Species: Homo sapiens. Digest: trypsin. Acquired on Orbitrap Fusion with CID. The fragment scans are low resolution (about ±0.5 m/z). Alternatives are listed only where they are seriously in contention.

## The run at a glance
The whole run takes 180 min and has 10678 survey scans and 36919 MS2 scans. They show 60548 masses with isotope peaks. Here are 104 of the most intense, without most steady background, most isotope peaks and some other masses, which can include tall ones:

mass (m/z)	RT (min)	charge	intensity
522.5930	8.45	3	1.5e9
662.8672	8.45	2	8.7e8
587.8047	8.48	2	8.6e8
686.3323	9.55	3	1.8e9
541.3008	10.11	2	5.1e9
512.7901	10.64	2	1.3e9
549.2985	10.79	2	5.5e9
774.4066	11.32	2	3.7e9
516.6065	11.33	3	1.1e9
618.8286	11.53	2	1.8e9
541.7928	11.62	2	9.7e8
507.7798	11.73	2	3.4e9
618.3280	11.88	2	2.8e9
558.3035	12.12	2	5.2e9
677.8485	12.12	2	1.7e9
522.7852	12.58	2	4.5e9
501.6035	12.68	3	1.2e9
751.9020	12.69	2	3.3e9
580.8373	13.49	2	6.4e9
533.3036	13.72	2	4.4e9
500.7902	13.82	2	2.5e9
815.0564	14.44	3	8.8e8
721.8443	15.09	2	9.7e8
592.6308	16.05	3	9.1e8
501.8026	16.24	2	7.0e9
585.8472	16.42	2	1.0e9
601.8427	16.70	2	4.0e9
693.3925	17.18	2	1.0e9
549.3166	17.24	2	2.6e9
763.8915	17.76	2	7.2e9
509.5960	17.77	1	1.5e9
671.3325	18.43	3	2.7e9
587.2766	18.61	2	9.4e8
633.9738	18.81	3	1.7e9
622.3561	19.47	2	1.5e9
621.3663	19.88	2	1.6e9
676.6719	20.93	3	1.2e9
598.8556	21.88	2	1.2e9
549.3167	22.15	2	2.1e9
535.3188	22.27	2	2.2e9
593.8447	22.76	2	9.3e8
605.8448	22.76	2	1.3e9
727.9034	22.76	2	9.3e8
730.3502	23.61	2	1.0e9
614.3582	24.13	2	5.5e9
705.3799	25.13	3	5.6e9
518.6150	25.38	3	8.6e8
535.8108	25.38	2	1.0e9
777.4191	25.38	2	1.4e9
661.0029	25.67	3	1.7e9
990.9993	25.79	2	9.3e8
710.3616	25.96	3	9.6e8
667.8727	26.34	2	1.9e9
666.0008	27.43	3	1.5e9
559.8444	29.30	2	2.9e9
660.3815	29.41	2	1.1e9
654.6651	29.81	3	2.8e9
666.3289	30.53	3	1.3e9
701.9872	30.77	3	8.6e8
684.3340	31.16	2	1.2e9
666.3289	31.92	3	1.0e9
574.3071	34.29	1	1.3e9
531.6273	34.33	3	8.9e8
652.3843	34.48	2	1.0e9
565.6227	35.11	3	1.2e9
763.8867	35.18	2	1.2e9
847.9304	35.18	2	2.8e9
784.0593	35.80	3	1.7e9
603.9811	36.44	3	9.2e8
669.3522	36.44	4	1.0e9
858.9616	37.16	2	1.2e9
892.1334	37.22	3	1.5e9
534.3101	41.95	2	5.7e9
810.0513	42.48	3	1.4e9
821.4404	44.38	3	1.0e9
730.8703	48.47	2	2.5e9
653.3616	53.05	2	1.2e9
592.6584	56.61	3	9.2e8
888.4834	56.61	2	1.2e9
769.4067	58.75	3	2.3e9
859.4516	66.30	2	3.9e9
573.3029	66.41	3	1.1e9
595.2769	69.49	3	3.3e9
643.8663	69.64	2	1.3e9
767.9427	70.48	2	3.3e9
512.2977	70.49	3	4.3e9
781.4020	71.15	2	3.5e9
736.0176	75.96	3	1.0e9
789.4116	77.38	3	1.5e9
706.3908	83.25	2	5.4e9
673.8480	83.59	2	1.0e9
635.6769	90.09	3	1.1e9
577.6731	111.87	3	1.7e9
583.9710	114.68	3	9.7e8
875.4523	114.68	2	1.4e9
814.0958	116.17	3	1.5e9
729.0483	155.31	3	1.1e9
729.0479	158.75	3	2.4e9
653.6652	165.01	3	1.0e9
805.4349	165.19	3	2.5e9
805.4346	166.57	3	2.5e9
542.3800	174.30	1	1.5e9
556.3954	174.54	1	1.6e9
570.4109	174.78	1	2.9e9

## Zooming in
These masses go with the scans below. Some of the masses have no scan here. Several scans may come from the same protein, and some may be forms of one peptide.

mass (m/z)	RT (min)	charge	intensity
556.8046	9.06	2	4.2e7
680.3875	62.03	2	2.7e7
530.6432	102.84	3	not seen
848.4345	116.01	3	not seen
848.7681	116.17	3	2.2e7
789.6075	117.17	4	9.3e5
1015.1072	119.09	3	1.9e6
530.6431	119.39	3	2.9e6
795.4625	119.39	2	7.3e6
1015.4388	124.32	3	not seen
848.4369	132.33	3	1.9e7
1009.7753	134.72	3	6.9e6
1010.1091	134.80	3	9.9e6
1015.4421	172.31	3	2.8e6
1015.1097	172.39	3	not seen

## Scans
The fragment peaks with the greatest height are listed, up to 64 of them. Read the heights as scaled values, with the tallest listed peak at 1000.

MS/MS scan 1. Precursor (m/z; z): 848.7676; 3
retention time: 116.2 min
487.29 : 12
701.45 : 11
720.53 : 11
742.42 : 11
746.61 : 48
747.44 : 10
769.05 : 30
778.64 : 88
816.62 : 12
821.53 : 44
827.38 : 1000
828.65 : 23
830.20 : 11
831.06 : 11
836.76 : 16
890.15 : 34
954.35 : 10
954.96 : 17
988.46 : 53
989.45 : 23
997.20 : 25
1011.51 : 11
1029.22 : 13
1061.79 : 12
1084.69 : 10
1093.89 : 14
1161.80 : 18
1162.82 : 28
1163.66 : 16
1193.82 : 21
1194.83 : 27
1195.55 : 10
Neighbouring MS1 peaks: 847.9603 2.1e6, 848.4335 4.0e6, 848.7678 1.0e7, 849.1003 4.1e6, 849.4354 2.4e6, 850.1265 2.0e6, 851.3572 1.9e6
Peptide: (tmt)-QEAAIMDYNRDIEEIM(ox)K(tmt) as its M+1 isotope
Certainty: fairly high
Close rivals: (tmt)-QEAAIMDYN(deam)RDIEEIM(ox)K(tmt) [very low]
Fragment annotation (best match):
  778.64 y10 2+
  988.46 b7
  769.05 b11 2+
  890.15 b13 2+
  827.38 y11-H2O 2+ or y11-NH3 2+

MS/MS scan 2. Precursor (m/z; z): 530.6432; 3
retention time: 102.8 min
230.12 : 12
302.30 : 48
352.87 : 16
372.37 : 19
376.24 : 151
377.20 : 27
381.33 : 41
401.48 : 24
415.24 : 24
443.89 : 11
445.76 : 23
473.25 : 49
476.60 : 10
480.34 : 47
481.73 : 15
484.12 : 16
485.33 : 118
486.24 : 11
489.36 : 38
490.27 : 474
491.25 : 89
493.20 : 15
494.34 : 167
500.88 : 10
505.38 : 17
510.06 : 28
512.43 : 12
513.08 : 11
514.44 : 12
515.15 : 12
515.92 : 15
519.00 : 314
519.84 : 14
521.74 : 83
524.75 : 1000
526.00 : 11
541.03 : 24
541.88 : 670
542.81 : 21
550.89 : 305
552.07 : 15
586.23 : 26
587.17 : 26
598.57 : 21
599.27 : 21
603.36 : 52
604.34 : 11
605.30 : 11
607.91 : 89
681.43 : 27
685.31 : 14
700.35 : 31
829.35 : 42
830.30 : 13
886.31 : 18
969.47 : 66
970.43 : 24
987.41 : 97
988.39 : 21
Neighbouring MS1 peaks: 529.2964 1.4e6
Peptide: (tmt)-LN(deam)EIEGTLNK(tmt)
Certainty: fairly high
Fragment annotation:
  376.24 y1
  490.27 y2
  603.36 y3
  302.30 y3 2+
  381.33 y5 2+
  445.76 y6 2+
  587.17 b3
  700.35 b4
  829.35 b5
  415.24 b5 2+
  987.41 b7
  494.34 b7 2+
  550.89 b8 2+
  607.91 b9 2+
  473.25 y2-NH3
  586.23 y3-NH3
  969.47 b7-H2O
  485.33 b7-H2O 2+
  541.88 b8-H2O 2+
  524.75 precursor-H2O 3+
  377.20 y1 isotope
  491.25 y2 isotope
  604.34 y3 isotope
  830.30 b5 isotope
  988.39 b7 isotope

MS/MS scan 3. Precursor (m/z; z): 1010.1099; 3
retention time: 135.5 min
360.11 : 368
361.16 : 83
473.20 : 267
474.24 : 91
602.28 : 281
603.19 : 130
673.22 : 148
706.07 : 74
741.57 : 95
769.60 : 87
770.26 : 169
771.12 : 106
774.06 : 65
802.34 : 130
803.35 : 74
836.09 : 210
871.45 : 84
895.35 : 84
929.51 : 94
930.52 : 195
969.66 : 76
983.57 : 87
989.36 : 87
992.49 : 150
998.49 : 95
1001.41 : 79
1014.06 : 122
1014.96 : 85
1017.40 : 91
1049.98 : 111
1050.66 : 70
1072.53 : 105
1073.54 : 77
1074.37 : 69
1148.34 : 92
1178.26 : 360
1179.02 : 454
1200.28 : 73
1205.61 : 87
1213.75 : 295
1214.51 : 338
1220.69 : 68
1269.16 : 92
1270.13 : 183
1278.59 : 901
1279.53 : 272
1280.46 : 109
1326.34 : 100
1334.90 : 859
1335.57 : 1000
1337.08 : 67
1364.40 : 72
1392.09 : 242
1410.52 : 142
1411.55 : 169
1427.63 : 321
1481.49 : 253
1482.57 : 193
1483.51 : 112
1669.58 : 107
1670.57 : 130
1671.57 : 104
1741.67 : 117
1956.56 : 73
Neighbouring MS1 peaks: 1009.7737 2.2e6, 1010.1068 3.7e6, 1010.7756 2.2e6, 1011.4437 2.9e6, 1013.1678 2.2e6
Peptide: (tmt)-Q(deam)DDADQDMMMAGMASQAAQEAEINAR
Certainty: fairly high
Fragment annotation:
  360.11 y3
  473.20 y4
  602.28 y5
  673.22 y6
  802.34 y7
  930.52 y8
  1001.41 y9
  1072.53 y10
  774.06 y15 2+
  1220.69 y23 2+
  1335.57 y25 2+
  1411.55 b10
  770.26 b12 2+
  1670.57 b13
  836.09 b13 2+
  1741.67 b14
  871.45 b14 2+
  1956.56 b16
  1049.98 b18 2+
  1178.26 b20 2+
  1213.75 b21 2+
  1278.59 b22 2+
  1334.90 b23 2+
  1392.09 b24 2+
  1427.63 b25 2+
  1269.16 y24-H2O 2+
  969.66 b16-H2O 2+
  361.16 y3 isotope
  603.19 y5 isotope
  803.35 y7 isotope
  1073.54 y10 isotope
  1671.57 b13 isotope

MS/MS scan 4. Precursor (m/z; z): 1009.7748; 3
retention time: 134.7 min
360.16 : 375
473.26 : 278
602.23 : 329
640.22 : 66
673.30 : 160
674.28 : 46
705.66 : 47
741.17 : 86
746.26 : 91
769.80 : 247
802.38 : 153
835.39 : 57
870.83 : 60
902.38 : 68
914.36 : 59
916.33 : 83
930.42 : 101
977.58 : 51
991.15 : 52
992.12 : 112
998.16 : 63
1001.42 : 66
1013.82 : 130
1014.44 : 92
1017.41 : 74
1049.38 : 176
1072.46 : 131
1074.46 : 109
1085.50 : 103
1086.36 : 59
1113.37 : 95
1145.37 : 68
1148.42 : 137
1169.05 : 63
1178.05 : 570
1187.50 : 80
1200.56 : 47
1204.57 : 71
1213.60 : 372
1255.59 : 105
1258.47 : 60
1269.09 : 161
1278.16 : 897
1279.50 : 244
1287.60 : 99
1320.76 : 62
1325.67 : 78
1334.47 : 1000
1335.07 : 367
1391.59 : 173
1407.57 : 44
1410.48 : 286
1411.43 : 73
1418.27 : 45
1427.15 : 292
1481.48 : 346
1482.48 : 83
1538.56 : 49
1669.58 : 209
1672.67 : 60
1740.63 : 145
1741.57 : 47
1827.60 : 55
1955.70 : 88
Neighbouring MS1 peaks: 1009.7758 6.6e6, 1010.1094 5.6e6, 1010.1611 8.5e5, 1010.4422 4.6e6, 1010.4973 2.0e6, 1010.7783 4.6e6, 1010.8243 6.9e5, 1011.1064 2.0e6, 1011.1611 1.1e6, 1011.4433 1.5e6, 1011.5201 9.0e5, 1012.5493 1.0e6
Compared with scan 3, the neutral mass is about 1.01 Da lighter. Shared peaks include scan 3's y3, y4, y5, y6, y7, y8, y9 and y10.
Peptide: (tmt)-QDDADQDMMMAGMASQAAQEAEINAR
Certainty: high
Fragment annotation:
  360.16 y3
  473.26 y4
  602.23 y5
  673.30 y6
  802.38 y7
  930.42 y8
  1001.42 y9
  1072.46 y10
  1200.56 y11
  1287.60 y12
  902.38 b6
  1017.41 b7
  1148.42 b8
  1279.50 b9
  640.22 b9 2+
  1410.48 b10
  1481.48 b11
  741.17 b11 2+
  1538.56 b12
  769.80 b12 2+
  1669.58 b13
  835.39 b13 2+
  1740.63 b14
  870.83 b14 2+
  1827.60 b15
  914.36 b15 2+
  1955.70 b16
  1013.82 b17 2+
  1049.38 b18 2+
  1113.37 b19 2+
  1178.05 b20 2+
  1213.60 b21 2+
  1334.47 b23 2+
  1391.59 b24 2+
  1427.15 b25 2+
  1169.05 b20-H2O 2+
  1204.57 b21-H2O 2+
  1325.67 b23-H2O 2+
  1418.27 b25-H2O 2+
  746.26 a5
  1269.09 b22-H2O 2+ or y24-H2O 2+
  1278.16 y24 2+ or b22 2+
  674.28 y6 isotope
  1411.43 b10 isotope
  1482.48 b11 isotope
  1741.57 b14 isotope

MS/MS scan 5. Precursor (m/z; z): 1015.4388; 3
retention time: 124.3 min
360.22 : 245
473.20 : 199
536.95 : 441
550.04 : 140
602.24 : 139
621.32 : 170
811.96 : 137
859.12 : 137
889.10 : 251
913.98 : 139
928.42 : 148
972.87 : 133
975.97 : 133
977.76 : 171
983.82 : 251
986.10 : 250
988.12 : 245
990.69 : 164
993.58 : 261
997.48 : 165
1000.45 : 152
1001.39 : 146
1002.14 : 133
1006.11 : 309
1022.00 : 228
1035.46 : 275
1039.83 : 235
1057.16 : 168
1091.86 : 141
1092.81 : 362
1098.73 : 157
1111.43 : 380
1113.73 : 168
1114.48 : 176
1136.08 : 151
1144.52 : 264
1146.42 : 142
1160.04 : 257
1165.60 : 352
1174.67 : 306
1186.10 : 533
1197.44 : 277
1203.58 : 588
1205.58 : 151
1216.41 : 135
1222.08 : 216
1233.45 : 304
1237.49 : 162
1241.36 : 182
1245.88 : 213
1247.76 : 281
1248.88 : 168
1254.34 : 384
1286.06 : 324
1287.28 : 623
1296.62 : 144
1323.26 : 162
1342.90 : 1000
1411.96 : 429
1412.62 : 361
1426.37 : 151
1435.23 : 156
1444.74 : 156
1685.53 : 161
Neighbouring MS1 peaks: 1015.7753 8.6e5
Peptide: (tmt)-QDDADQDM(ox)MMAGMASQAAQEAEINAR as its M+1 isotope
Certainty: very low
Close rivals: (tmt)-QDDADQDMMM(ox)AGMASQAAQEAEINAR as its M+1 isotope [very low]; (tmt)-QDDADQDMM(ox)MAGMASQAAQEAEINAR as its M+1 isotope [very low]; (tmt)-QDDADQDMMMAGM(ox)ASQAAQEAEINAR as its M+1 isotope [very low]
Fragment annotation (best match):
  360.22 y3
  602.24 y5
  536.95 y10 2+
  1685.53 b13
  1022.00 b17 2+
  1186.10 b20 2+
  1342.90 b23 2+
  1435.23 b25 2+
  1000.45 b7-NH3
  1146.42 b8-H2O
  473.20 y4 or b2
  1286.06 y24 2+ or b22 2+
  1426.37 b10 or b25-H2O 2+

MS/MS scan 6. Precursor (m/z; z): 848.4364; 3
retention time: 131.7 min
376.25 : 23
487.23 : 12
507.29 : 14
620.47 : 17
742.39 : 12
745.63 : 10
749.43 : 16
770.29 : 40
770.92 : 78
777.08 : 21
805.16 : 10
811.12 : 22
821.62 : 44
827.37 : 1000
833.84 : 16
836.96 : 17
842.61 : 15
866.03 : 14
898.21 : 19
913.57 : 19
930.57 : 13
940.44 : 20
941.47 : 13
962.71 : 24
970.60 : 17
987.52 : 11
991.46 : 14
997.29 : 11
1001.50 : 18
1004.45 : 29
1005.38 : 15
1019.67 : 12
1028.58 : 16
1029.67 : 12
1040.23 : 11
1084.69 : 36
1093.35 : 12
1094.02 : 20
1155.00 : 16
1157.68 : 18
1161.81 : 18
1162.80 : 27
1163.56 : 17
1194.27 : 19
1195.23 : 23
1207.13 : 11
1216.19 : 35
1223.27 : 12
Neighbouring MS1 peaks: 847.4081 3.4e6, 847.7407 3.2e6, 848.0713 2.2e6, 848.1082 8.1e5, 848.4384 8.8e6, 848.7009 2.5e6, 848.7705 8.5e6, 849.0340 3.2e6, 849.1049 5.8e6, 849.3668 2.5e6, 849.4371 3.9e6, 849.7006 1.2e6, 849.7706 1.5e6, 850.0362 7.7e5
Peptide: (tmt)-QEAAIM(ox)DYNRDIEEIMK(tmt)
Certainty: fairly high
Fragment annotation:
  376.25 y1
  770.29 y10 2+
  1094.02 y16 2+
  1004.45 b7
  777.08 b11 2+
  962.71 b14 2+
  1005.38 b7 isotope

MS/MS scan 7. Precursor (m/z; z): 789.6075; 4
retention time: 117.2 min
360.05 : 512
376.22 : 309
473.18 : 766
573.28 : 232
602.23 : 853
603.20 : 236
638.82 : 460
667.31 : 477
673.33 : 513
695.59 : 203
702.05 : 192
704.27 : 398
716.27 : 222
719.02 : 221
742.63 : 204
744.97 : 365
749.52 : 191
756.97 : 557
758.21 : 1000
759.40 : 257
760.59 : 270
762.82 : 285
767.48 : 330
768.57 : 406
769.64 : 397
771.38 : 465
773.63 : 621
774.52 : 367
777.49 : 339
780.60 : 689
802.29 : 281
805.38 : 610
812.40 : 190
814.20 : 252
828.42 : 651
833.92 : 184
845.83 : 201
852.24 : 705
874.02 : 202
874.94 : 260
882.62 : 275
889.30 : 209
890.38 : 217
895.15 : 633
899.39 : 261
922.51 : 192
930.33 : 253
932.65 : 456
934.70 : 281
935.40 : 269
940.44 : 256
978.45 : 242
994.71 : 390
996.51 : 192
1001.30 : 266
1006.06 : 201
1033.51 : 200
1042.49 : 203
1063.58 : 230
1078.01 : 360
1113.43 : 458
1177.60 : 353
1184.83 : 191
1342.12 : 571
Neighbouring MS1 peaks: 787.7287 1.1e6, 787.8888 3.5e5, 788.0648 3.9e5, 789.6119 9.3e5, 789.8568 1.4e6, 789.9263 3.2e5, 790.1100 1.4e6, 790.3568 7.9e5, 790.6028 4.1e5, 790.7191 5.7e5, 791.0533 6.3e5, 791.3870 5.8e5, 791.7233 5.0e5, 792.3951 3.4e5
Against scan 4, this peptide measures about 128.10 Da heavier. The peaks in common include scan 4's y3, y4, y5, y6, y7, y8 and y9. Moved by the same mass, divided by the ion's charge: that scan's b9 2+ to 704.27 (b10 2+ here), b11 2+ to 805.38 (b12 2+ here), b12 2+ to 833.92 (b13 2+ here), b13 2+ to 899.39 (b14 2+ here), b14 2+ to 934.70 (b15 2+ here).
Peptide: (tmt)-KQDDADQDMMMAGMASQAAQEAEINAR
Certainty: low
Close rivals: K(tmt)QDDADQDMMMAGMASQAAQEAEINAR [low]
Fragment annotation (best match):
  360.05 y3
  473.18 y4
  602.23 y5
  673.33 y6
  802.29 y7
  930.33 y8
  1001.30 y9
  773.63 y15 2+
  874.94 y17 2+
  940.44 y18 2+
  1006.06 y19 2+
  1063.58 y20 2+
  1184.83 y22 2+
  716.27 b4
  638.82 b9 2+
  704.27 b10 2+
  805.38 b12 2+
  833.92 b13 2+
  899.39 b14 2+
  934.70 b15 2+
  978.45 b16 2+
  1042.49 b17 2+
  1078.01 b18 2+
  1113.43 b19 2+
  1177.60 b20 2+
  1342.12 b23 2+
  890.38 b14-H2O 2+
  1033.51 b17-H2O 2+
  573.28 a3 or b8 2+
  603.20 y5 isotope

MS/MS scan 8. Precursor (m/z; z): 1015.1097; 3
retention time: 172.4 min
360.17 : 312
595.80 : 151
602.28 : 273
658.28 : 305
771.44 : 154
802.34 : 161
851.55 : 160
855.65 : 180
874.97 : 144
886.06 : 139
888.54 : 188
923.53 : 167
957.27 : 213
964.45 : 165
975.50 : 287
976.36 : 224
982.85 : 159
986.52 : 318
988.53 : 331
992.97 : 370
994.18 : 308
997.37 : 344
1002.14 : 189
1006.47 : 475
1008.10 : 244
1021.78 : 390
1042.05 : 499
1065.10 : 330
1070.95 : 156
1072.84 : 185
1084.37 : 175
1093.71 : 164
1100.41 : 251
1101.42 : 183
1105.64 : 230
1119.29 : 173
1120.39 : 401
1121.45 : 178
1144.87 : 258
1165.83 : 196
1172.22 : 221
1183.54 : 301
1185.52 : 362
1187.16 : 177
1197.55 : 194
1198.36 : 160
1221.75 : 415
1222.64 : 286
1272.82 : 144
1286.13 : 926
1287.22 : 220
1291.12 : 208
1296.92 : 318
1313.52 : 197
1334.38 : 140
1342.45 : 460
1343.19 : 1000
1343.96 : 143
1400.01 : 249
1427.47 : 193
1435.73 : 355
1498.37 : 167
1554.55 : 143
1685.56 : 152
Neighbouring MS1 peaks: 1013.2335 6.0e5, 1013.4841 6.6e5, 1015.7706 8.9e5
Peptide: (tmt)-QDDADQDM(ox)MMAGMASQAAQEAEINAR
Certainty: very low
Close rivals: (tmt)-QDDADQDMM(ox)MAGMASQAAQEAEINAR [very low]; (tmt)-QDDADQDMMM(ox)AGMASQAAQEAEINAR [very low]; (tmt)-QDDADQDMMMAGM(ox)ASQAAQEAEINAR [very low]
Fragment annotation (best match):
  360.17 y3
  602.28 y5
  802.34 y7
  874.97 y17 2+
  1554.55 b12
  1685.56 b13
  986.52 b16 2+
  1021.78 b17 2+
  1221.75 b21 2+
  1342.45 b23 2+
  1400.01 b24 2+
  1286.13 y24 2+ or b22 2+

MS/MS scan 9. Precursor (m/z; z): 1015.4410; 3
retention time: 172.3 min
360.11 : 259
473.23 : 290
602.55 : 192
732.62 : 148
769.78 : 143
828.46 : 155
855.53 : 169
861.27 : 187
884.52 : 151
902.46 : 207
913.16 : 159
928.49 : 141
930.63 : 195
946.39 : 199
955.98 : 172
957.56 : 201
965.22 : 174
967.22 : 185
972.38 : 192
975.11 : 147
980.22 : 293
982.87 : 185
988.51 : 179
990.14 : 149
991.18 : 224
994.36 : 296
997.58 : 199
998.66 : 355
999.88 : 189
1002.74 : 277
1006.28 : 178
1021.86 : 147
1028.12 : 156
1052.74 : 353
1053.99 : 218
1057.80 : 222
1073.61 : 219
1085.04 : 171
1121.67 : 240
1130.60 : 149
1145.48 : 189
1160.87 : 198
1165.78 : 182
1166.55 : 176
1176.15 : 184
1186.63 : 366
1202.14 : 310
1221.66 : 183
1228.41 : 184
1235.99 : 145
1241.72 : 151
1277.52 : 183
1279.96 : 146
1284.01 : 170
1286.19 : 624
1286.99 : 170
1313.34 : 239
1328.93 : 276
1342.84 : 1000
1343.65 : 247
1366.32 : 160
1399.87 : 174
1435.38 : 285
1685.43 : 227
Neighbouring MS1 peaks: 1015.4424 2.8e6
Peptide: (tmt)-QDDADQDMMMAGM(ox)ASQAAQEAEINAR as its M+1 isotope
Certainty: low
Fragment annotation:
  360.11 y3
  1228.41 y23 2+
  902.46 b6
  1021.86 b17 2+
  1121.67 b19 2+
  1221.66 b21 2+
  1342.84 b23 2+
  1399.87 b24 2+
  1435.38 b25 2+
  473.23 y4 or b2
  1286.19 y24 2+ or b22 2+

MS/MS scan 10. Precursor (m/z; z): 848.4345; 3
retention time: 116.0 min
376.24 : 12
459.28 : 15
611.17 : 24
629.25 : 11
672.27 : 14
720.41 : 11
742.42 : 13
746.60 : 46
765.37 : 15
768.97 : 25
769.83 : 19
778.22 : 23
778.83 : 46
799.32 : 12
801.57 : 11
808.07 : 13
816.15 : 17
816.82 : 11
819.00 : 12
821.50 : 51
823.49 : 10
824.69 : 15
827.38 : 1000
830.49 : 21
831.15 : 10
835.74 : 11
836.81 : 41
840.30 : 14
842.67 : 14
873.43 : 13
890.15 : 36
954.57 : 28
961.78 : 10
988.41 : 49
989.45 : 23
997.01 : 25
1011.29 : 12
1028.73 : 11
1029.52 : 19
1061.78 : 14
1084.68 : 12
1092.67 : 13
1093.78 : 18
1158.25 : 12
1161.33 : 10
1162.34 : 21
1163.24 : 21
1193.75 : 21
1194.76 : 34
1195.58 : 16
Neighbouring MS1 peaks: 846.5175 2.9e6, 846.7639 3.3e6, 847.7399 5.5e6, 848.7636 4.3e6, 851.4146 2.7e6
Peptide: (tmt)-QEAAIMDYNRDIEEIM(ox)K(tmt)
Certainty: high
Fragment annotation:
  988.41 b7
  768.97 b11 2+
  890.15 b13 2+
  954.57 b14 2+
  827.38 y11-H2O 2+ or y11-NH3 2+
  989.45 b7 isotope

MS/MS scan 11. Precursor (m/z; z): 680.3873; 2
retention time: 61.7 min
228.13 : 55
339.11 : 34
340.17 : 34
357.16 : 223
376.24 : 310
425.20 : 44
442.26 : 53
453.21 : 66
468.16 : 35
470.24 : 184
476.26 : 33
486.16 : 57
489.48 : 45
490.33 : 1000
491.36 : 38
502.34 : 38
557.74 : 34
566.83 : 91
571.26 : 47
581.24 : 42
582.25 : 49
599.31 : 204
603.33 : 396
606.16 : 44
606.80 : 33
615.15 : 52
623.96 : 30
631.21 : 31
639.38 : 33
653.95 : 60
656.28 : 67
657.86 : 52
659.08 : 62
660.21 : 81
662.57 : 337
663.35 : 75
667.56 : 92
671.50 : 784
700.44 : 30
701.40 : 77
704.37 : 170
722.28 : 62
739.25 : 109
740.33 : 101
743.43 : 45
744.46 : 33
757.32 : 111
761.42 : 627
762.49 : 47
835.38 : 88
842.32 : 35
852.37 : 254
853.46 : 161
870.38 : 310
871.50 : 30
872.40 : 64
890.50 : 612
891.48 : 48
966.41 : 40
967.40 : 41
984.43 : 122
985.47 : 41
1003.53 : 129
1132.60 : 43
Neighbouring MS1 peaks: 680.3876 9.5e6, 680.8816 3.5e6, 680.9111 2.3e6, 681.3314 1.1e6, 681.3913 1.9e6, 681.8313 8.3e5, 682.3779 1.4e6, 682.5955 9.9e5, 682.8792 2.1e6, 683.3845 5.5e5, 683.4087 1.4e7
Against scan 2, this peptide measures about 230.15 Da lighter. The peaks in common include that scan's y1, y2 and y3. Moved by the same mass: that scan's b3 to 357.16, b4 to 470.24, b5 to 599.31, b7 to 757.32.
Peptide: LNEIEGTLNK(tmt)
Certainty: high
Fragment annotation:
  376.24 y1
  490.33 y2
  603.33 y3
  704.37 y4
  761.42 y5
  890.50 y6
  1003.53 y7
  502.34 y7 2+
  1132.60 y8
  566.83 y8 2+
  623.96 y9 2+
  228.13 b2
  357.16 b3
  470.24 b4
  599.31 b5
  656.28 b6
  757.32 b7
  870.38 b8
  984.43 b9
  743.43 y5-H2O
  872.40 y6-H2O
  339.11 b3-H2O
  453.21 b4-NH3
  581.24 b5-H2O
  582.25 b5-NH3
  739.25 b7-H2O
  852.37 b8-H2O
  966.41 b9-H2O
  967.40 b9-NH3
  442.26 a4
  571.26 a5
  671.50 precursor-H2O 2+
  491.36 y2 isotope
  762.49 y5 isotope
  853.46 b8-H2O isotope
  871.50 b8 isotope
  891.48 y6 isotope

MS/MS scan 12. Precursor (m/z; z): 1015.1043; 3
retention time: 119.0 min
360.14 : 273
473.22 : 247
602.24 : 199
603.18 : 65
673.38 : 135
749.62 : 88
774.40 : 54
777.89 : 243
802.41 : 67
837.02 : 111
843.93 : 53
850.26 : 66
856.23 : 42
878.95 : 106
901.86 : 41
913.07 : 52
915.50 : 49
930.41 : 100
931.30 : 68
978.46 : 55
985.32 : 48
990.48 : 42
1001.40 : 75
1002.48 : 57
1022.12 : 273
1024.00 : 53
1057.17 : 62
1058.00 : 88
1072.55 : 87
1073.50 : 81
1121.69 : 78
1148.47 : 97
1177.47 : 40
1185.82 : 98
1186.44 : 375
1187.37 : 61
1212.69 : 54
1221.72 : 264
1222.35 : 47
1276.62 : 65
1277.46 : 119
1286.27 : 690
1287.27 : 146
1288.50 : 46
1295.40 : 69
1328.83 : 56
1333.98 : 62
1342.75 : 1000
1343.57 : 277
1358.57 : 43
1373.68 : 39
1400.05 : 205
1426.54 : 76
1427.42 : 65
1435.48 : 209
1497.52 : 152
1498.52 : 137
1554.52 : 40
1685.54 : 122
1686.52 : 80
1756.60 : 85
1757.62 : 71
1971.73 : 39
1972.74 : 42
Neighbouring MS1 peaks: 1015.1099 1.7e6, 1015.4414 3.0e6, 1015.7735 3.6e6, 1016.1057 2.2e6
Against scan 4, the neutral mass is about 15.99 Da heavier. Recurring here: scan 4's b8, y3, y5, y6, y7, y8, y9 and y10. Moved by the same mass, divided by the ion's charge: scan 4's b9 to 1295.40, b10 to 1426.54, b11 to 1497.52, b12 to 1554.52, b12 2+ to 777.89.
Peptide: (tmt)-QDDADQDMM(ox)MAGMASQAAQEAEINAR
Certainty: medium
Close rivals: (tmt)-QDDADQDM(ox)MMAGMASQAAQEAEINAR [very low]; (tmt)-QDDADQDMMM(ox)AGMASQAAQEAEINAR [very low]
Fragment annotation (best match):
  360.14 y3
  602.24 y5
  673.38 y6
  802.41 y7
  930.41 y8
  1001.40 y9
  1072.55 y10
  1358.57 y13
  1148.47 b8
  1295.40 b9
  1426.54 b10
  1497.52 b11
  1554.52 b12
  777.89 b12 2+
  1685.54 b13
  1756.60 b14
  878.95 b14 2+
  1971.73 b16
  1022.12 b17 2+
  1121.69 b19 2+
  1186.44 b20 2+
  1221.72 b21 2+
  1342.75 b23 2+
  1400.05 b24 2+
  1435.48 b25 2+
  473.22 y4 or b2
  1286.27 y24 2+ or b22 2+
  603.18 y5 isotope
  931.30 y8 isotope
  1002.48 y9 isotope
  1427.42 b10 isotope
  1498.52 b11 isotope
  1686.52 b13 isotope
  1757.62 b14 isotope
  1972.74 b16 isotope

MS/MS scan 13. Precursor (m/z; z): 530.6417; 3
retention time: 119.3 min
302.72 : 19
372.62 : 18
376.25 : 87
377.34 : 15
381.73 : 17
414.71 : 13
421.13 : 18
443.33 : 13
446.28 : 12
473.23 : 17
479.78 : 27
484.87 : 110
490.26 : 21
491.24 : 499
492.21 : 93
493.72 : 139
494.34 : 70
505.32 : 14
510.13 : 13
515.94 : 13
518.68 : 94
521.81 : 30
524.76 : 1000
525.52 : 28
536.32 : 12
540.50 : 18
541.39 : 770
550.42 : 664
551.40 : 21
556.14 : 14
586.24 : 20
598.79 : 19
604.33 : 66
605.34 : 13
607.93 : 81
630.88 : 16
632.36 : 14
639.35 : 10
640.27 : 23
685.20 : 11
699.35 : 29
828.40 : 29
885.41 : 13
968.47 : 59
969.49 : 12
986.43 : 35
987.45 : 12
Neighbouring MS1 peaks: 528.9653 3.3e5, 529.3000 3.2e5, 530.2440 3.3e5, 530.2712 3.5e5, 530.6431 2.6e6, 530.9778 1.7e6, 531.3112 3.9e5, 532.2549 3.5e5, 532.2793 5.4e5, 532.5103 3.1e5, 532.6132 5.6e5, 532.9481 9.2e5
The same precursor as scan 2, but 16 min later. A modification may sit on another residue here, which would move the fragments between the two sites. Shared peaks include that scan's b8 2+, b9 2+ and y1.
Peptide: (tmt)-LNEIEGTLN(deam)K(tmt)
Certainty: high
Fragment annotation:
  376.25 y1
  491.24 y2
  604.33 y3
  586.24 b3
  699.35 b4
  828.40 b5
  986.43 b7
  550.42 b8 2+
  607.93 b9 2+
  968.47 b7-H2O
  484.87 b7-H2O 2+
  541.39 b8-H2O 2+
  493.72 b7 2+ or y7-H2O 2+
  524.76 precursor-H2O 3+
  377.34 y1 isotope
  492.21 y2 isotope
  605.34 y3 isotope
  987.45 b7 isotope

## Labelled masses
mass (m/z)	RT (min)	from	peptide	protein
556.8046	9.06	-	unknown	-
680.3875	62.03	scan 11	LNEIEGTLNK(tmt)	LAMC1
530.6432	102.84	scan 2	(tmt)-LN(deam)EIEGTLNK(tmt)	LAMC1
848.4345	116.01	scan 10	(tmt)-QEAAIMDYNRDIEEIM(ox)K(tmt)	LAMC1
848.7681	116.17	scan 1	(tmt)-QEAAIMDYNRDIEEIM(ox)K(tmt) as its M+1 isotope	LAMC1
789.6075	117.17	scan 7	(tmt)-KQDDADQDMMMAGMASQAAQEAEINAR (site uncertain)	LAMC1
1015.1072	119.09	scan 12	(tmt)-QDDADQDMM(ox)MAGMASQAAQEAEINAR (site uncertain)	LAMC1
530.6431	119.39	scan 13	(tmt)-LNEIEGTLN(deam)K(tmt)	LAMC1
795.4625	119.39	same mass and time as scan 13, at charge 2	(tmt)-LNEIEGTLN(deam)K(tmt)	LAMC1
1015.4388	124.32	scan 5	(tmt)-QDDADQDM(ox)MMAGMASQAAQEAEINAR as its M+1 isotope (only a guess)	LAMC1, if the peptide is right
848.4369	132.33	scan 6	(tmt)-QEAAIM(ox)DYNRDIEEIMK(tmt)	LAMC1
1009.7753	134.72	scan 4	(tmt)-QDDADQDMMMAGMASQAAQEAEINAR	LAMC1
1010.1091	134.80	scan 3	(tmt)-Q(deam)DDADQDMMMAGMASQAAQEAEINAR	LAMC1
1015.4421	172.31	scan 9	(tmt)-QDDADQDMMMAGM(ox)ASQAAQEAEINAR as its M+1 isotope (only a guess)	LAMC1, if the peptide is right
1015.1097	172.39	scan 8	(tmt)-QDDADQDM(ox)MMAGMASQAAQEAEINAR (site uncertain)	LAMC1

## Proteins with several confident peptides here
- Scans 1, 2, 3, 4, 6, 7, 8, 10, 11, 12 and 13: 4 peptides of Laminin subunit gamma-1 (LAMC1, P11047). These scans cover residues 1478-1504, 1535-1544 and 1568-1584 of its 1609 residues. Scans 5 and 9 may belong here too.